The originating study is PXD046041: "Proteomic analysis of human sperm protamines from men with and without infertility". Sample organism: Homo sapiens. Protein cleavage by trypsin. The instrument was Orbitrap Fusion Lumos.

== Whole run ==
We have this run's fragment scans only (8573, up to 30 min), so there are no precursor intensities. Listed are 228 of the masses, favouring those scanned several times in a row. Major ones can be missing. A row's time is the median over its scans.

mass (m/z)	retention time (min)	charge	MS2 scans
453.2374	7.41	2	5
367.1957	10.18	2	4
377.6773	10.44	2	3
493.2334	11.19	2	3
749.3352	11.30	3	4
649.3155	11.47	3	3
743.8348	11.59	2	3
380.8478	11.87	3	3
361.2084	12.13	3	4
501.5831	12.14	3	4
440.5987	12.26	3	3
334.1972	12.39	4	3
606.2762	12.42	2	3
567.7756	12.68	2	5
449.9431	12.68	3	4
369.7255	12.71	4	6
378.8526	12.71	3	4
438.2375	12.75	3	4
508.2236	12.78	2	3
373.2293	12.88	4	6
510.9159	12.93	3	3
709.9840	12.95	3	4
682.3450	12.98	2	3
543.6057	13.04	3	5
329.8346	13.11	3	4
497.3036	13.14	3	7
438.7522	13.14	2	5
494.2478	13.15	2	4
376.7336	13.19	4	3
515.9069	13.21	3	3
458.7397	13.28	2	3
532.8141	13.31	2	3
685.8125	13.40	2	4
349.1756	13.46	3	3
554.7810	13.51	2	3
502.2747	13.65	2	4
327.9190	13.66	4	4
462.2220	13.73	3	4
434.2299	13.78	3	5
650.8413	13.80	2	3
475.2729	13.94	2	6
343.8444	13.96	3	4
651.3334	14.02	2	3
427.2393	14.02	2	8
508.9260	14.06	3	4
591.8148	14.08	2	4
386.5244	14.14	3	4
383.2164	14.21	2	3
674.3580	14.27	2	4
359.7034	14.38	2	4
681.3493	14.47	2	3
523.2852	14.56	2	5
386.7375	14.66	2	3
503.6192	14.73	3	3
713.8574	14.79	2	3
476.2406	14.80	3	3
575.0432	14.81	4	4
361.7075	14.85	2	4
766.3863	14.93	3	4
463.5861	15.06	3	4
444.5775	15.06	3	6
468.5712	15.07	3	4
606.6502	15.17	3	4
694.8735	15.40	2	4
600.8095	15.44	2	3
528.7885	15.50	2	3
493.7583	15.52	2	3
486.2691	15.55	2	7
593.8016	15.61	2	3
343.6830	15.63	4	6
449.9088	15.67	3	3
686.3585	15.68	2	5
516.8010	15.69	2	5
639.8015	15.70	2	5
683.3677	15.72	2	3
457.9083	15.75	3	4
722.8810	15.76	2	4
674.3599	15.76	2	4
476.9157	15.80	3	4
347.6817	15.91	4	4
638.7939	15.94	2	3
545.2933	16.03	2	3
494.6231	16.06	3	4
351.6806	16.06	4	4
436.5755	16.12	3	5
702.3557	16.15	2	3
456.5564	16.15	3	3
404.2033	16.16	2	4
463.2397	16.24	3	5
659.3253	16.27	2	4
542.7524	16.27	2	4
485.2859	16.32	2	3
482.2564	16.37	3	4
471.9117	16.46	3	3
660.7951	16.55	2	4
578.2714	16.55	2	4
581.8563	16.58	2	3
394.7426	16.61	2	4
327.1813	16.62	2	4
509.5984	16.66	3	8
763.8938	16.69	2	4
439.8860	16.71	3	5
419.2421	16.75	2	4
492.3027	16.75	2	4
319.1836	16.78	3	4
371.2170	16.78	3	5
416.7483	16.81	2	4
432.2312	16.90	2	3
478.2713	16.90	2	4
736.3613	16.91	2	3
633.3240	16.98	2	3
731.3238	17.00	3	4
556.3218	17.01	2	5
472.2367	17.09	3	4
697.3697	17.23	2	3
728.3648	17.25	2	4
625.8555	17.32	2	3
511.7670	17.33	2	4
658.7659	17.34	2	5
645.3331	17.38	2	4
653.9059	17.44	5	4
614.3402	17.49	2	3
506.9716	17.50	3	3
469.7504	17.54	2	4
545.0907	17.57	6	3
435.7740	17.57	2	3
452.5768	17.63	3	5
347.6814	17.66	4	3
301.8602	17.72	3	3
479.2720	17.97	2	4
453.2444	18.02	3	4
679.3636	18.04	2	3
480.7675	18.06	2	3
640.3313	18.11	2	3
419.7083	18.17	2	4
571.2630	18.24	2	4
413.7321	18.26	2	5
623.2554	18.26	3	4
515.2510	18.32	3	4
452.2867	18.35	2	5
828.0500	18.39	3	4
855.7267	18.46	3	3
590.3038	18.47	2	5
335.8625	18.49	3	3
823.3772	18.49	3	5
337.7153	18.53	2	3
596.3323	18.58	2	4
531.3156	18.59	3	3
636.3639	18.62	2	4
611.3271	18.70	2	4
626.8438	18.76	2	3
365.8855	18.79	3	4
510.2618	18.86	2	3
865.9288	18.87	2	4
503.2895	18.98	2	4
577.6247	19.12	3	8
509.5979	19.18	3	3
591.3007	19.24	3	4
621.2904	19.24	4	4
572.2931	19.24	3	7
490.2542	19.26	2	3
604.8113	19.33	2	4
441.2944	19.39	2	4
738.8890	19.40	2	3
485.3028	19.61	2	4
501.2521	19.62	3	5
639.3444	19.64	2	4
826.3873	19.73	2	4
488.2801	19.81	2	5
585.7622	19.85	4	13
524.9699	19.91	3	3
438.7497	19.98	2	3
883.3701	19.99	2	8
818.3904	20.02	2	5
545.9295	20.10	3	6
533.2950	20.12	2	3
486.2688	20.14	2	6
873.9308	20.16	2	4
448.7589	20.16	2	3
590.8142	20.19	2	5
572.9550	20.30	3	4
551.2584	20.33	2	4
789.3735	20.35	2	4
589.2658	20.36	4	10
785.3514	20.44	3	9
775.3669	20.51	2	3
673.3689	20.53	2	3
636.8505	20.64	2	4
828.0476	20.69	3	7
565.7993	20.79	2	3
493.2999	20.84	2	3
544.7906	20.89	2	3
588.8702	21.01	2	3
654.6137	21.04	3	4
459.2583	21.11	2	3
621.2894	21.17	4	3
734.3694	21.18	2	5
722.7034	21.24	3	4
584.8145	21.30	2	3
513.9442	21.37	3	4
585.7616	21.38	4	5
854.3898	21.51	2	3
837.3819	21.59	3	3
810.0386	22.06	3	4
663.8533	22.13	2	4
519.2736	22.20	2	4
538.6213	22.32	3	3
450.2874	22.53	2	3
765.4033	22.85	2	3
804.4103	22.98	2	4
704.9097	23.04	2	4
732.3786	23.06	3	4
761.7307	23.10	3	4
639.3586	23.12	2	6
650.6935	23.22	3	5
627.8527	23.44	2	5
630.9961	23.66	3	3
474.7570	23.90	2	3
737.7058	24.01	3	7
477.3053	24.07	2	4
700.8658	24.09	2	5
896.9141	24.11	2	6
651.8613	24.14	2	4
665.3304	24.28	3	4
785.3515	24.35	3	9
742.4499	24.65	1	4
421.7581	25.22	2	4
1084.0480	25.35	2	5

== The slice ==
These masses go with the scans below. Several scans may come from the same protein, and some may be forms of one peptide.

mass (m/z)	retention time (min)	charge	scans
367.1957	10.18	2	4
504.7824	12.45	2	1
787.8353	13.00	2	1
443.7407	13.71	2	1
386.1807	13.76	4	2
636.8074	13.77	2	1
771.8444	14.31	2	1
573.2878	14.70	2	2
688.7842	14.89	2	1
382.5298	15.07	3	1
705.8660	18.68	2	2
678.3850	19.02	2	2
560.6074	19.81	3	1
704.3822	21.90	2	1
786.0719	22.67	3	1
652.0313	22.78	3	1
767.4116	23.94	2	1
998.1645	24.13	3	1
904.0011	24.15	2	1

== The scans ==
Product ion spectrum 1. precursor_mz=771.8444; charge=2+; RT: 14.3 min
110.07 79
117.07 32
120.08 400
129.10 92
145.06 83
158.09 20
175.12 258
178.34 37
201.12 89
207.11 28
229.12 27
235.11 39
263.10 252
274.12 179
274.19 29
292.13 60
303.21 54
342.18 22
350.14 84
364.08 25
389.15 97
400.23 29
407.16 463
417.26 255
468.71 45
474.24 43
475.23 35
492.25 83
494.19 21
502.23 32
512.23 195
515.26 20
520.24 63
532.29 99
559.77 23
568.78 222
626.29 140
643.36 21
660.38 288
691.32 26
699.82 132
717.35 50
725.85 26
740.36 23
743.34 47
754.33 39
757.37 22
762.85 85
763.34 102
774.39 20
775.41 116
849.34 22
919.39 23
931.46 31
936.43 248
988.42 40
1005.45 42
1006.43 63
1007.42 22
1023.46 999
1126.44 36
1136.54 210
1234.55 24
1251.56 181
Peptide: not identified

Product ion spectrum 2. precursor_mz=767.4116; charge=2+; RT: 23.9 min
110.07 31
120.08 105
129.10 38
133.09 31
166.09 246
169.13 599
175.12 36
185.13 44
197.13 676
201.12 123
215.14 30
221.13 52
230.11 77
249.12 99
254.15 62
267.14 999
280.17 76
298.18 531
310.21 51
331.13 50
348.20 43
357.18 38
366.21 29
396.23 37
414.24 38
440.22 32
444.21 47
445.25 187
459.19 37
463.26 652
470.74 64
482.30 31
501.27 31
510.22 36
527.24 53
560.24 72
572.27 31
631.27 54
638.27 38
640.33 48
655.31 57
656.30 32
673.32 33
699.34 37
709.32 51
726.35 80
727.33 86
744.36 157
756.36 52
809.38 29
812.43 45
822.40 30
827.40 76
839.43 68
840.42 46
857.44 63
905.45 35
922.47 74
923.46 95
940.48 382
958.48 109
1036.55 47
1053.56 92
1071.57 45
Peptide: LATQSNEITIPVTF
Confidence: firm
Assigned peaks: 166.09 is y1, 267.14 is y2, 366.21 is y3, 463.26 is y4, 185.13 is b2, 414.24 is b4, 501.27 is b5, 744.36 is b7, 857.44 is b8, 958.48 is b9, 1071.57 is b10, 249.12 is y2-H2O, 348.20 is y3-H2O, 445.25 is y4-H2O, 396.23 is b4-H2O, 726.35 is b7-H2O, 727.33 is b7-NH3, 839.43 is b8-H2O, 840.42 is b8-NH3, 940.48 is b9-H2O, 1053.56 is b10-H2O, 169.13 is int. PV-CO, 197.13 is int. PV, 201.12 is int. VT, 215.14 is int. IT, 230.11 is int. TQ, 280.17 is int. PVT-H2O, 298.18 is int. PVT, 310.21 is int. IPV, 331.13 is int. SNE, 357.18 is int. NEI, 444.21 is int. SNEI, 459.19 is int. QSNE, 120.08 is imm(F)

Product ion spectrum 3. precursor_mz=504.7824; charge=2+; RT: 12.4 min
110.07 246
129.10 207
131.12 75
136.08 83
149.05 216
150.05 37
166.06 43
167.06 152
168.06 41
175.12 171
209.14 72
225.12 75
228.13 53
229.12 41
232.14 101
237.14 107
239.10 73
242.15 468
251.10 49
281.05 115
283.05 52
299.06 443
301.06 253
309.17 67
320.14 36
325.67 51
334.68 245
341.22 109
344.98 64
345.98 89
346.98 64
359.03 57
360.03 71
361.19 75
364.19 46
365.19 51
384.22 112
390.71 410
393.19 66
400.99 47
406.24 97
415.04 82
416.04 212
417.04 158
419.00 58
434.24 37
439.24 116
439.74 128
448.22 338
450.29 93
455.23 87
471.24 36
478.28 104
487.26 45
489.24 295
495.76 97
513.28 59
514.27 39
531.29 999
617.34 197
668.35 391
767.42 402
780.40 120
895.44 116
Peptide: IQVHPTASR
Confidence: firm
Assigned peaks: 175.12 is y1, 434.24 is y4, 531.29 is y5, 668.35 is y6, 334.68 is y6^2, 767.42 is y7, 384.22 is y7^2, 242.15 is b2, 341.22 is b3, 478.28 is b4, 513.28 is y5-H2O, 514.27 is y5-NH3, 325.67 is y6-H2O^2, 439.24 is y8-H2O^2, 225.12 is b2-NH3, 450.29 is a4, 209.14 is int. VH-CO, 228.13 is int. QV, 237.14 is int. VH, 365.19 is int. QVH, 110.07 is imm(H), 439.74 is y8-H2O^2 M+1

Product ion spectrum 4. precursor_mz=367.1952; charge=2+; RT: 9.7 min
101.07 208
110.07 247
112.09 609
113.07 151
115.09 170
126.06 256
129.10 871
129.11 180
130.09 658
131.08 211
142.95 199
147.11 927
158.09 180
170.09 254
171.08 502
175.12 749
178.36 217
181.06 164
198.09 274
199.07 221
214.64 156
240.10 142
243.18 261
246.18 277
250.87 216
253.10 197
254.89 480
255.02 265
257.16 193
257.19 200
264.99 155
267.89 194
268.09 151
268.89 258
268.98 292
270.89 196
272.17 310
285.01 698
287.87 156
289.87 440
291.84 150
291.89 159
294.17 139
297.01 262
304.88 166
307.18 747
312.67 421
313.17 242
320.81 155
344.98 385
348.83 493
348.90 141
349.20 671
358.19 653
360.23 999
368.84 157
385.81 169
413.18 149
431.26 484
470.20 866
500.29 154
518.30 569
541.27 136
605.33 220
Peptide: QSSAGGVK
Confidence: firm
Assigned peaks: 147.11 is y1, 246.18 is y2, 360.23 is y4, 431.26 is y5, 518.30 is y6, 605.33 is y7, 129.10 is y1-H2O, 130.09 is y1-NH3, 500.29 is y6-H2O, 294.17 is y7-H2O^2, 198.09 is b2-H2O, 199.07 is b2-NH3, 413.18 is b5-H2O, 470.20 is b6-H2O, 101.07 is a1, 358.19 is parent-H2O^2

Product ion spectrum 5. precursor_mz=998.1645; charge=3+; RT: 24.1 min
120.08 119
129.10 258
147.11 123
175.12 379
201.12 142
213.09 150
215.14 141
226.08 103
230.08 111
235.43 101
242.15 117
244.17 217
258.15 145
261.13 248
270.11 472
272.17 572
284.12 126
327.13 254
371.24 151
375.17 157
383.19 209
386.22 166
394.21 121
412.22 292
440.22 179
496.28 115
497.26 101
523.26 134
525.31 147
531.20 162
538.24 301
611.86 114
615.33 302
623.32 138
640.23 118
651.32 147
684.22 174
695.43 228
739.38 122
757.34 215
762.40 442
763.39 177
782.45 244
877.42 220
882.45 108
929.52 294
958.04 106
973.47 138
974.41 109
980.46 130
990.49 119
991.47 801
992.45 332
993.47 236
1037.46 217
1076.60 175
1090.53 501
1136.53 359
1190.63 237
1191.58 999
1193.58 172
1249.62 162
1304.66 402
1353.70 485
Peptide: M[Oxidation]LNYIEQEVIGPDGLITVNDFTQNPR
Confidence: firm
Assigned peaks: 175.12 is y1, 272.17 is y2, 386.22 is y3, 615.33 is y5, 762.40 is y6, 877.42 is y7, 991.47 is y8, 1090.53 is y9, 1191.58 is y10, 1304.66 is y11, 261.13 is b2, 375.17 is b3, 538.24 is b4, 651.32 is b5, 1037.46 is b8, 1136.53 is b9, 1249.62 is b10, 973.47 is b8-CH4SO, 623.32 is a5, 201.12 is int. TV, 213.09 is int. PD, 230.08 is int. ND, 270.11 is int. GPD, 327.13 is int. GPDG, 383.19 is int. IGPD, 496.28 is int. PDGLI, 120.08 is imm(F)

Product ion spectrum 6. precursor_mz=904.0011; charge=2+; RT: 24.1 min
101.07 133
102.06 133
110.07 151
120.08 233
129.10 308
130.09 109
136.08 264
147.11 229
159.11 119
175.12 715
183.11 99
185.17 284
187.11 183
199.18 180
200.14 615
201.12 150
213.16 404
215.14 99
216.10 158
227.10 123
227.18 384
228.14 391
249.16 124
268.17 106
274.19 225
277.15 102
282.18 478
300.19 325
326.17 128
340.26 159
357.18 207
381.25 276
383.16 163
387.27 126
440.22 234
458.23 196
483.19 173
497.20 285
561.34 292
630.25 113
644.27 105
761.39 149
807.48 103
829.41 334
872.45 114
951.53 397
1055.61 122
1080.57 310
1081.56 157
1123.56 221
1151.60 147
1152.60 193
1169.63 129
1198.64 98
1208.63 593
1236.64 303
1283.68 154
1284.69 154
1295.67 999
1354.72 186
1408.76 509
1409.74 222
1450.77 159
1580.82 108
Peptide: LVSVLSGAEGSFVSSLVR
Confidence: firm
Assigned peaks: 175.12 is y1, 274.19 is y2, 387.27 is y3, 561.34 is y5, 807.48 is y7, 951.53 is y9, 1080.57 is y10, 1151.60 is y11, 1208.63 is y12, 1295.67 is y13, 1408.76 is y14, 213.16 is b2, 300.19 is b3, 282.18 is b3-H2O, 381.25 is b4-H2O, 185.17 is a2, 159.11 is int. VS-CO, 183.11 is int. LS-H2O, 187.11 is int. VS, 201.12 is int. LS, 216.10 is int. SGA, 102.06 is imm(E), 120.08 is imm(F), 1152.60 is y11 M+1

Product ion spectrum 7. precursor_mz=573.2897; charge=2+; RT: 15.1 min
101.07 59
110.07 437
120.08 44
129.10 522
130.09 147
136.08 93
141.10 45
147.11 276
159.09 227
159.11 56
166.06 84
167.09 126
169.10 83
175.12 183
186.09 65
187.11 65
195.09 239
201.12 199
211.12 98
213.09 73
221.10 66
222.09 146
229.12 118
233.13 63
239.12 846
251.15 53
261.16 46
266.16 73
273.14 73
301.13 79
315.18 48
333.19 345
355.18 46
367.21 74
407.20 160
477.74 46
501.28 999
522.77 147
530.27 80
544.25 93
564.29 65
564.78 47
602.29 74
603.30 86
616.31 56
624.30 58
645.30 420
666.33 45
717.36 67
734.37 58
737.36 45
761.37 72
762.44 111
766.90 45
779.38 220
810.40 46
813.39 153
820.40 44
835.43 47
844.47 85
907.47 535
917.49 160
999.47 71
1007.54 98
Peptide: THKYDPAWK
Confidence: firm
Assigned peaks: 147.11 is y1, 333.19 is y2, 501.28 is y4, 616.31 is y5, 779.38 is y6, 907.47 is y7, 522.77 is y8^2, 239.12 is b2, 367.21 is b3, 530.27 is b4, 645.30 is b5, 813.39 is b7, 407.20 is b7^2, 999.47 is b8, 129.10 is y1-H2O, 130.09 is y1-NH3, 315.18 is y2-H2O, 761.37 is y6-H2O, 221.10 is b2-H2O, 211.12 is a2, 564.29 is parent-H2O^2, 564.78 is parent-NH3^2, 141.10 is int. PA-CO, 169.10 is int. PA, 213.09 is int. DP, 266.16 is int. HK, 355.18 is int. PAW, 544.25 is int. HKYD, 110.07 is imm(H), 136.08 is imm(Y), 159.09 is imm(W)

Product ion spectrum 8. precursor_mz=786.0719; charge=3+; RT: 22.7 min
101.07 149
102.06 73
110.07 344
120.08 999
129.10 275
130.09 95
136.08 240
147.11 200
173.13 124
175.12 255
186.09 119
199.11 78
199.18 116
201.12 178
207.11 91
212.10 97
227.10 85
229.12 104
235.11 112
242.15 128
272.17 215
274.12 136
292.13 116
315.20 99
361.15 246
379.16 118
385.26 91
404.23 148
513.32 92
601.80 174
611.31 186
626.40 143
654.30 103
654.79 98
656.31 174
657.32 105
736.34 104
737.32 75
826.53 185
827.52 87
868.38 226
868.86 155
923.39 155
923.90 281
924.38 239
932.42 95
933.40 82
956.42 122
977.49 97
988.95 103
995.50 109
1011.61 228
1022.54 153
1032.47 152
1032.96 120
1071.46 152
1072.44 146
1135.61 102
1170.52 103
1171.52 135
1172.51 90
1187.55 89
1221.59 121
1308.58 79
Peptide: TTEETEVELGQQGQSLLQLPR
Confidence: good
Assigned peaks: 175.12 is y1, 272.17 is y2, 385.26 is y3, 513.32 is y4, 626.40 is y5, 826.53 is y7, 1011.61 is y9, 1032.47 is b9, 101.07 is imm(Q), 102.06 is imm(E)

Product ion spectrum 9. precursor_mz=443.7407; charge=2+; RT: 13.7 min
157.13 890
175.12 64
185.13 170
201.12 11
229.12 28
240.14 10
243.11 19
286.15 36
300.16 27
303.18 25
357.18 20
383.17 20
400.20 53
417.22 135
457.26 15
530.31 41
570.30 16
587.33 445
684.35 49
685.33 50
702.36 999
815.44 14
Peptide: AIDGINQR
Confidence: firm
Assigned peaks: 175.12 is y1, 303.18 is y2, 417.22 is y3, 530.31 is y4, 587.33 is y5, 702.36 is y6, 815.44 is y7, 185.13 is b2, 300.16 is b3, 357.18 is b4, 400.20 is y3-NH3, 570.30 is y5-NH3, 684.35 is y6-H2O, 685.33 is y6-NH3, 157.13 is a2, 201.12 is int. ID-CO, 229.12 is int. ID, 243.11 is int. NQ

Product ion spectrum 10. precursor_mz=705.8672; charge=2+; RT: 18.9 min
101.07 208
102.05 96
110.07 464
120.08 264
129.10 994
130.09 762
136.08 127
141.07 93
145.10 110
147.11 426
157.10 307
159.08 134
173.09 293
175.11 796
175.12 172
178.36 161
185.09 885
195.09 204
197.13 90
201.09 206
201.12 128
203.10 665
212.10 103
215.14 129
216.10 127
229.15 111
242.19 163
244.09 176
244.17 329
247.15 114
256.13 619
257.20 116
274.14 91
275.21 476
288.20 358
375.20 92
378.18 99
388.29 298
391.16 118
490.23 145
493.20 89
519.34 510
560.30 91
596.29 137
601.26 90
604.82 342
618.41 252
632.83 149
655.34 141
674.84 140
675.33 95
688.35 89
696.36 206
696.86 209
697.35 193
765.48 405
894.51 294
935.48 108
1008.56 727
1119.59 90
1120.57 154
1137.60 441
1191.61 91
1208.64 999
Peptide: TTAENEFVMLKK
Confidence: firm
Assigned peaks: 147.11 is y1, 275.21 is y2, 388.29 is y3, 519.34 is y4, 618.41 is y5, 765.48 is y6, 894.51 is y7, 1008.56 is y8, 1137.60 is y9, 1208.64 is y10, 604.82 is y10^2, 655.34 is y11^2, 203.10 is b2, 274.14 is b3, 129.10 is y1-H2O, 130.09 is y1-NH3, 257.20 is y2-H2O, 1119.59 is y9-H2O, 1120.57 is y9-NH3, 560.30 is y9-H2O^2, 1191.61 is y10-NH3, 185.09 is b2-H2O, 256.13 is b3-H2O, 175.11 is a2, 145.10 is int. TA-CO, 173.09 is int. TA, 201.09 is int. AE, 216.10 is int. EN-CO, 242.19 is int. LK, 244.09 is int. EN, 247.15 is int. FV, 378.18 is int. FVM, 391.16 is int. NEF, 490.23 is int. NEFV, 102.05 is imm(E), 120.08 is imm(F)

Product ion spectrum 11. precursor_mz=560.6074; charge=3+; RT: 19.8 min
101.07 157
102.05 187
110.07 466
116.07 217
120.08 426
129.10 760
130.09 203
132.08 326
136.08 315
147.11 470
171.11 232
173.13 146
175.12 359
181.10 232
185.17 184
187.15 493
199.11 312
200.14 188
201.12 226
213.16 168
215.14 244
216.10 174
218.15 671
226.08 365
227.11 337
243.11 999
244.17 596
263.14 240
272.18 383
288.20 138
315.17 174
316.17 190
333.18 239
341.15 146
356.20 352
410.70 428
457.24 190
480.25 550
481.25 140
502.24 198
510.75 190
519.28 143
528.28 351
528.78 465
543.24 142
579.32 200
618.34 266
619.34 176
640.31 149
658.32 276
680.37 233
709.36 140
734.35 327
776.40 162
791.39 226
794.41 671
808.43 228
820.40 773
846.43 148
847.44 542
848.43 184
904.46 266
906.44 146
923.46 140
Peptide: NQVAM[Oxidation]NPTNTIFDAK
Confidence: good
Assigned peaks: 147.11 is y1, 218.15 is y2, 333.18 is y3, 480.25 is y4, 808.43 is y7, 243.11 is b2, 129.10 is y1-H2O, 130.09 is y1-NH3, 200.14 is y2-H2O, 201.12 is y2-NH3, 315.17 is y3-H2O, 226.08 is b2-NH3, 101.07 is imm(Q), 120.08 is imm(F)

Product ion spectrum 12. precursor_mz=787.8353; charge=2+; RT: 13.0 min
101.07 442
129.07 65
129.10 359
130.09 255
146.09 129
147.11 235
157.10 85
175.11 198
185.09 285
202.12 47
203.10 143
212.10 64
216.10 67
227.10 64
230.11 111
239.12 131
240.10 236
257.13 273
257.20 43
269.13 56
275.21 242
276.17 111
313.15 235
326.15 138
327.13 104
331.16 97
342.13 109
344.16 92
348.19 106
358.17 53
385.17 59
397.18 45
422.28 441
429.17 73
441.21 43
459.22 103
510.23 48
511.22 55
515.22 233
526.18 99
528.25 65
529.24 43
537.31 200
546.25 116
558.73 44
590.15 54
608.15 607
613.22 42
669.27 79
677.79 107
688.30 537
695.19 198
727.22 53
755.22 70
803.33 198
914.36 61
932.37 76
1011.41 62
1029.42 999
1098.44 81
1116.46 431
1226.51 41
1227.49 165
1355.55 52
Peptide: TTQQSPEDC[Trioxidation]DFKK
Confidence: good
Assigned peaks: 147.11 is y1, 275.21 is y2, 422.28 is y3, 537.31 is y4, 688.30 is y5, 803.33 is y6, 932.37 is y7, 1029.42 is y8, 515.22 is y8^2, 1116.46 is y9, 558.73 is y9^2, 203.10 is b2, 331.16 is b3, 459.22 is b4, 546.25 is b5, 129.10 is y1-H2O, 130.09 is y1-NH3, 257.20 is y2-H2O, 914.36 is y7-H2O, 1011.41 is y8-H2O, 1098.44 is y9-H2O, 1226.51 is y10-H2O, 1227.49 is y10-NH3, 1355.55 is y11-NH3, 677.79 is y11-H2O^2, 185.09 is b2-H2O, 313.15 is b3-H2O, 441.21 is b4-H2O, 528.25 is b5-H2O, 175.11 is a2, 202.12 is int. TQ-CO, 212.10 is int. TQ-H2O, 216.10 is int. QS, 227.10 is int. PE, 230.11 is int. TQ, 257.13 is int. QQ, 276.17 is int. FK, 326.15 is int. QQS-H2O, 342.13 is int. PED, 344.16 is int. QQS, 358.17 is int. TQQ, 608.15 is int. PEDC[Trioxidation]D, 755.22 is int. PEDC[Trioxidation]DF, 101.07 is imm(Q)

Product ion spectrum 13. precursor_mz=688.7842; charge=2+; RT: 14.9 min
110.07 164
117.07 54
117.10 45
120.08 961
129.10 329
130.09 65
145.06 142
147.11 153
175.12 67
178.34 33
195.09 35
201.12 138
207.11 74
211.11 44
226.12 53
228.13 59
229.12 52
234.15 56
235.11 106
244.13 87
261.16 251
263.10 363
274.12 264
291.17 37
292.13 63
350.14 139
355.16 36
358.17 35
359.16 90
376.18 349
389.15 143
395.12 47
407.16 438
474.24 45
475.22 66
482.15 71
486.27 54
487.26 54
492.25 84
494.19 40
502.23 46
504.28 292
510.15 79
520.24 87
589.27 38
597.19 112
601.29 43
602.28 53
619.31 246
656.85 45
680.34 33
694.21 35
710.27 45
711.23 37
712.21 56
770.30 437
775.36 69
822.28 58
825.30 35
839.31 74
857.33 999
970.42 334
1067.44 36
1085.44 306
Peptide: GSFDISC[Trioxidation]DKDNK
Confidence: good
Assigned peaks: 147.11 is y1, 261.16 is y2, 376.18 is y3, 504.28 is y4, 619.31 is y5, 770.30 is y6, 857.33 is y7, 970.42 is y8, 1085.44 is y9, 145.06 is b2, 292.13 is b3, 407.16 is b4, 520.24 is b5, 129.10 is y1-H2O, 130.09 is y1-NH3, 244.13 is y2-NH3, 358.17 is y3-H2O, 359.16 is y3-NH3, 486.27 is y4-H2O, 487.26 is y4-NH3, 601.29 is y5-H2O, 602.28 is y5-NH3, 1067.44 is y9-H2O, 274.12 is b3-H2O, 389.15 is b4-H2O, 502.23 is b5-H2O, 117.07 is a2, 492.25 is a5, 201.12 is int. IS, 207.11 is int. SF-CO, 229.12 is int. DI, 235.11 is int. SF, 263.10 is int. FD, 350.14 is int. SFD, 395.12 is int. C[Trioxidation]DK, 482.15 is int. SC[Trioxidation]DK, 510.15 is int. C[Trioxidation]DKD, 120.08 is imm(F)

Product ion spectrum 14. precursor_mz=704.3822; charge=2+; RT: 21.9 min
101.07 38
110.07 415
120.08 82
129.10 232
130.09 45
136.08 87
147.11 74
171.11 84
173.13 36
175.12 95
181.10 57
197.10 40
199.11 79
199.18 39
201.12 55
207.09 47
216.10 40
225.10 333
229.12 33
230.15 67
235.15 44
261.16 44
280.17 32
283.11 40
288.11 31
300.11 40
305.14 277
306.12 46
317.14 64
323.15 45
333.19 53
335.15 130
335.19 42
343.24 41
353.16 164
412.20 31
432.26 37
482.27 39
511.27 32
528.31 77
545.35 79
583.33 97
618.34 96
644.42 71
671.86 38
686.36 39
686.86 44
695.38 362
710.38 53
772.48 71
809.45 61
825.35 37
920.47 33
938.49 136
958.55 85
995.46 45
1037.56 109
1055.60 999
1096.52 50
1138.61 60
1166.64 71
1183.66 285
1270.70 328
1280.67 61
Peptide: HSQPWQVLVASR
Confidence: good
Assigned peaks: 175.12 is y1, 333.19 is y3, 432.26 is y4, 545.35 is y5, 644.42 is y6, 772.48 is y7, 958.55 is y8, 1055.60 is y9, 528.31 is y9^2, 1183.66 is y10, 1270.70 is y11, 225.10 is b2, 353.16 is b3, 1166.64 is y10-NH3, 583.33 is y10-H2O^2, 207.09 is b2-H2O, 335.15 is b3-H2O, 197.10 is a2, 695.38 is parent-H2O^2, 171.11 is int. VA, 216.10 is int. SQ, 412.20 is int. QPW, 511.27 is int. PWQV, 101.07 is imm(Q), 110.07 is imm(H)

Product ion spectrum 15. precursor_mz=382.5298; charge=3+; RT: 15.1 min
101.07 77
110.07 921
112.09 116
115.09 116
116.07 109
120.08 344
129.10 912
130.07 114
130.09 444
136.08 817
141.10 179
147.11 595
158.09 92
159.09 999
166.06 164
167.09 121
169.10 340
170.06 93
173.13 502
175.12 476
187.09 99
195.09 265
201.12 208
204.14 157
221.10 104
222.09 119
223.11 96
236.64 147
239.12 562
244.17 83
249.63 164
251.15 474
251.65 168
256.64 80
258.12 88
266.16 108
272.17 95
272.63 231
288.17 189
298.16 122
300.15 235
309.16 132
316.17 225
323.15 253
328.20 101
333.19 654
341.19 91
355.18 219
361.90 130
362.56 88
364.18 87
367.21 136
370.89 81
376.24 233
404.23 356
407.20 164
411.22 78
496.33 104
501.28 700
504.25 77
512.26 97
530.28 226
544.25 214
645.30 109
The same neutral mass as scan 7, in a different charge state and at about the same time. Recurring here: scan 7's b2, b3, b4, b5, b7^2, y1, y2 and y4.
Peptide: THKYDPAWK
Confidence: firm
Assigned peaks: 147.11 is y1, 333.19 is y2, 404.23 is y3, 501.28 is y4, 251.15 is y4^2, 239.12 is b2, 367.21 is b3, 530.28 is b4, 645.30 is b5, 323.15 is b5^2, 407.20 is b7^2, 129.10 is y1-H2O, 130.09 is y1-NH3, 316.17 is y2-NH3, 221.10 is b2-H2O, 512.26 is b4-H2O, 256.64 is b4-H2O^2, 141.10 is int. PA-CO, 169.10 is int. PA, 258.12 is int. AW, 266.16 is int. HK, 355.18 is int. PAW, 544.25 is int. HKYD, 110.07 is imm(H), 136.08 is imm(Y), 159.09 is imm(W)

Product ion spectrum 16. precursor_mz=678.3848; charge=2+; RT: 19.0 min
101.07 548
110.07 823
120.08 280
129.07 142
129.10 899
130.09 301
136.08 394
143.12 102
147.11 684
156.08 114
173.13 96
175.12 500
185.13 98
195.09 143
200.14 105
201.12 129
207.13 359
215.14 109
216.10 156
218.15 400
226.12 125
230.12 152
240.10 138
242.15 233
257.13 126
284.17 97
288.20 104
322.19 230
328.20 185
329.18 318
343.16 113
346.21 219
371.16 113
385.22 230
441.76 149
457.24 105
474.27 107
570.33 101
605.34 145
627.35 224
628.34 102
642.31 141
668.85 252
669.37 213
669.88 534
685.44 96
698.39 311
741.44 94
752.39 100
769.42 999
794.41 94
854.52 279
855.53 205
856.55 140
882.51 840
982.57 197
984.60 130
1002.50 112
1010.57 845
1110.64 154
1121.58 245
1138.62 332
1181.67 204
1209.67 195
Peptide: RVELEAALQQAK
Confidence: firm
Assigned peaks: 147.11 is y1, 218.15 is y2, 346.21 is y3, 474.27 is y4, 385.22 is b3, 627.35 is b5, 698.39 is b6, 769.42 is b7, 882.51 is b8, 441.76 is b8^2, 1010.57 is b9, 1138.62 is b10, 1209.67 is b11, 605.34 is b11^2, 129.10 is y1-H2O, 130.09 is y1-NH3, 200.14 is y2-H2O, 201.12 is y2-NH3, 328.20 is y3-H2O, 329.18 is y3-NH3, 457.24 is y4-NH3, 570.33 is y5-NH3, 1181.67 is y11-H2O, 752.39 is b7-NH3, 741.44 is a7, 854.52 is a8, 1110.64 is a10, 669.88 is parent-NH3^2, 185.13 is int. AL, 242.15 is int. LQ, 257.13 is int. QQ, 101.07 is imm(Q)

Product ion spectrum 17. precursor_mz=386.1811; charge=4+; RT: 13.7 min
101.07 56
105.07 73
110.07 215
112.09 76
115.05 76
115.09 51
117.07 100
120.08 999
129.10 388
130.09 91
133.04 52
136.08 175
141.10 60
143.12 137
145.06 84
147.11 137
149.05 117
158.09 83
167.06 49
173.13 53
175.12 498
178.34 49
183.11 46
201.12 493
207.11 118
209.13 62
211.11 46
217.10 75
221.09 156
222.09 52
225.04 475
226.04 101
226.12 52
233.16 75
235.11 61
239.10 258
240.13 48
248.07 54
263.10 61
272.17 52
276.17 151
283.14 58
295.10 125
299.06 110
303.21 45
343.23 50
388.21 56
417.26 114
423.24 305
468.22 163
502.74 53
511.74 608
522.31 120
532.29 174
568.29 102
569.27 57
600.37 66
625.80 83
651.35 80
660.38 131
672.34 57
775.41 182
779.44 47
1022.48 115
Peptide: GSFDISC[Carbamidomethyl]DKDNKR
Confidence: firm
Assigned peaks: 175.12 is y1, 303.21 is y2, 417.26 is y3, 209.13 is y3^2, 532.29 is y4, 660.38 is y5, 775.41 is y6, 388.21 is y6^2, 468.22 is y7^2, 1022.48 is y8, 511.74 is y8^2, 625.80 is y10^2, 145.06 is b2, 158.09 is y1-NH3, 502.74 is y8-H2O^2, 117.07 is a2, 173.13 is int. IS-CO, 183.11 is int. IS-H2O, 201.12 is int. IS, 207.11 is int. SF-CO, 217.10 is int. SF-H2O, 235.11 is int. SF, 248.07 is int. SC[Carbamidomethyl], 263.10 is int. FD, 112.09 is imm(R-NH3), 120.08 is imm(F), 133.04 is imm(C(cam))

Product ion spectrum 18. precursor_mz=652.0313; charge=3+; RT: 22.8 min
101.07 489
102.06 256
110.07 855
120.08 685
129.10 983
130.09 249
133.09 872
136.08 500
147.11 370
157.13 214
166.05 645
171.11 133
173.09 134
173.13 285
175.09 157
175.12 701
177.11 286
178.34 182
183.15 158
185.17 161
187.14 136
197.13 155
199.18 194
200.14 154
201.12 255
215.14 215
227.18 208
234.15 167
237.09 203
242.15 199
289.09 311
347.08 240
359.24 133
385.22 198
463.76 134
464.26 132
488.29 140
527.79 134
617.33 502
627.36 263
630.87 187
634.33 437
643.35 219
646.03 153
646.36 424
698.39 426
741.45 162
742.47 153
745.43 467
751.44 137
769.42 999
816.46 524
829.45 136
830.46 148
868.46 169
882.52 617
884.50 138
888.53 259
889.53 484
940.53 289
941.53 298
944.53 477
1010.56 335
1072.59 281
Relative to scan 16, the neutral mass is about 598.32 Da heavier. Shared peaks include that scan's b3, b5, b6, b7, b8 and b9. Shifted by that mass: scan 16's y1 to 745.43 (y6 here), y2 to 816.46 (y7 here), y3 to 944.53 (y8 here), y4 to 1072.59 (y9 here).
Peptide: RVELEAALQQAKEELAR
Confidence: firm
Assigned peaks: 175.12 is y1, 359.24 is y3, 488.29 is y4, 617.33 is y5, 745.43 is y6, 816.46 is y7, 944.53 is y8, 1072.59 is y9, 385.22 is b3, 627.36 is b5, 698.39 is b6, 769.42 is b7, 882.52 is b8, 1010.56 is b9, 463.76 is y8-H2O^2, 464.26 is y8-NH3^2, 527.79 is y9-H2O^2, 120.08 is b2-NH3^2, 646.03 is parent-H2O^3, 646.36 is parent-NH3^3, 101.07 is imm(Q), 102.06 is imm(E)

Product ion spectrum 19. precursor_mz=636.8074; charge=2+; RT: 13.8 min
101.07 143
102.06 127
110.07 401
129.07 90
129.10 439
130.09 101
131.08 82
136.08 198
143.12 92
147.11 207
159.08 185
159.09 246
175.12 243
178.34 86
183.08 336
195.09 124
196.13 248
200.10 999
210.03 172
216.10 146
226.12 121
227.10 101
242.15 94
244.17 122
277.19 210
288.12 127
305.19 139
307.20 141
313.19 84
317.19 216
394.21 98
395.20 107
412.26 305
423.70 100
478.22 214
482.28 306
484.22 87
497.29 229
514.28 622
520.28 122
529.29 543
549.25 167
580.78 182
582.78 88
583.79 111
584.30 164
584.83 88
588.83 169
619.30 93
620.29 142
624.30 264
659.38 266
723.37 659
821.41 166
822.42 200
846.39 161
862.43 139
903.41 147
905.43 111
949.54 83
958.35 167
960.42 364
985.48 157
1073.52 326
Peptide: AQLGGPEAAKSDE
Confidence: firm
Assigned peaks: 478.22 is y4, 549.25 is y5, 620.29 is y6, 846.39 is y8, 423.70 is y8^2, 903.41 is y9, 960.42 is y10, 1073.52 is y11, 200.10 is b2, 313.19 is b3, 183.08 is b2-NH3, 101.07 is imm(Q), 102.06 is imm(E)

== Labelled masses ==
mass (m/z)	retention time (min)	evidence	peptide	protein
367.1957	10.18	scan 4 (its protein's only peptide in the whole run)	QSSAGGVK	SPANXA1 (or a close relative) (rests on one peptide)
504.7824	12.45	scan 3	IQVHPTASR	IQCN
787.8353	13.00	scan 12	TTQQSPEDC[Trioxidation]DFKK	CAMP
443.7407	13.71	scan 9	AIDGINQR	CAMP
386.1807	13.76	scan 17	GSFDISC[Carbamidomethyl]DKDNKR	CAMP
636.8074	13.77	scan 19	AQLGGPEAAKSDE	HSPB1
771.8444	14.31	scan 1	no label	-
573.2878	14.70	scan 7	THKYDPAWK	PGC
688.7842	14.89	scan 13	GSFDISC[Trioxidation]DKDNK	CAMP
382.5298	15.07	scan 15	THKYDPAWK	PGC
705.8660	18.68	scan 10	TTAENEFVMLKK	KRT5 (or a close relative), a contaminant
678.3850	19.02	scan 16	RVELEAALQQAK	KRT4 (or a close relative), a contaminant
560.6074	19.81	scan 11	NQVAM[Oxidation]NPTNTIFDAK	HSPA2
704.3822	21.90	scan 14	HSQPWQVLVASR	KLK3
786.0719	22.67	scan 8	TTEETEVELGQQGQSLLQLPR	SPACDR
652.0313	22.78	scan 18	RVELEAALQQAKEELAR	KRT4 (or a close relative), a contaminant
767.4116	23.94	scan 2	LATQSNEITIPVTF	HSPB1
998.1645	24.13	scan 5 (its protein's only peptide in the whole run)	M[Oxidation]LNYIEQEVIGPDGLITVNDFTQNPR	ROPN1B (rests on one peptide)
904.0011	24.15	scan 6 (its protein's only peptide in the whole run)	LVSVLSGAEGSFVSSLVR	REG3G (rests on one peptide)

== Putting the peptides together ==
- Scans 2 and 19: 2 peptides of Heat shock protein beta-1 (HSPB1, P04792). These scans cover residues 172-185 and 189-201 of its 205 residues.
- Scans 9, 12, 13 and 17: 4 peptides of Cathelicidin antimicrobial peptide (CAMP, P49913). These scans cover residues 42-49, 89-101 and 119-131 of its 170 residues.
- Scans 16 and 18: 2 peptides of Keratin, type II cytoskeletal 4 (KRT4, P19013), a common contaminant. These scans cover residues 401-417 of its 520 residues.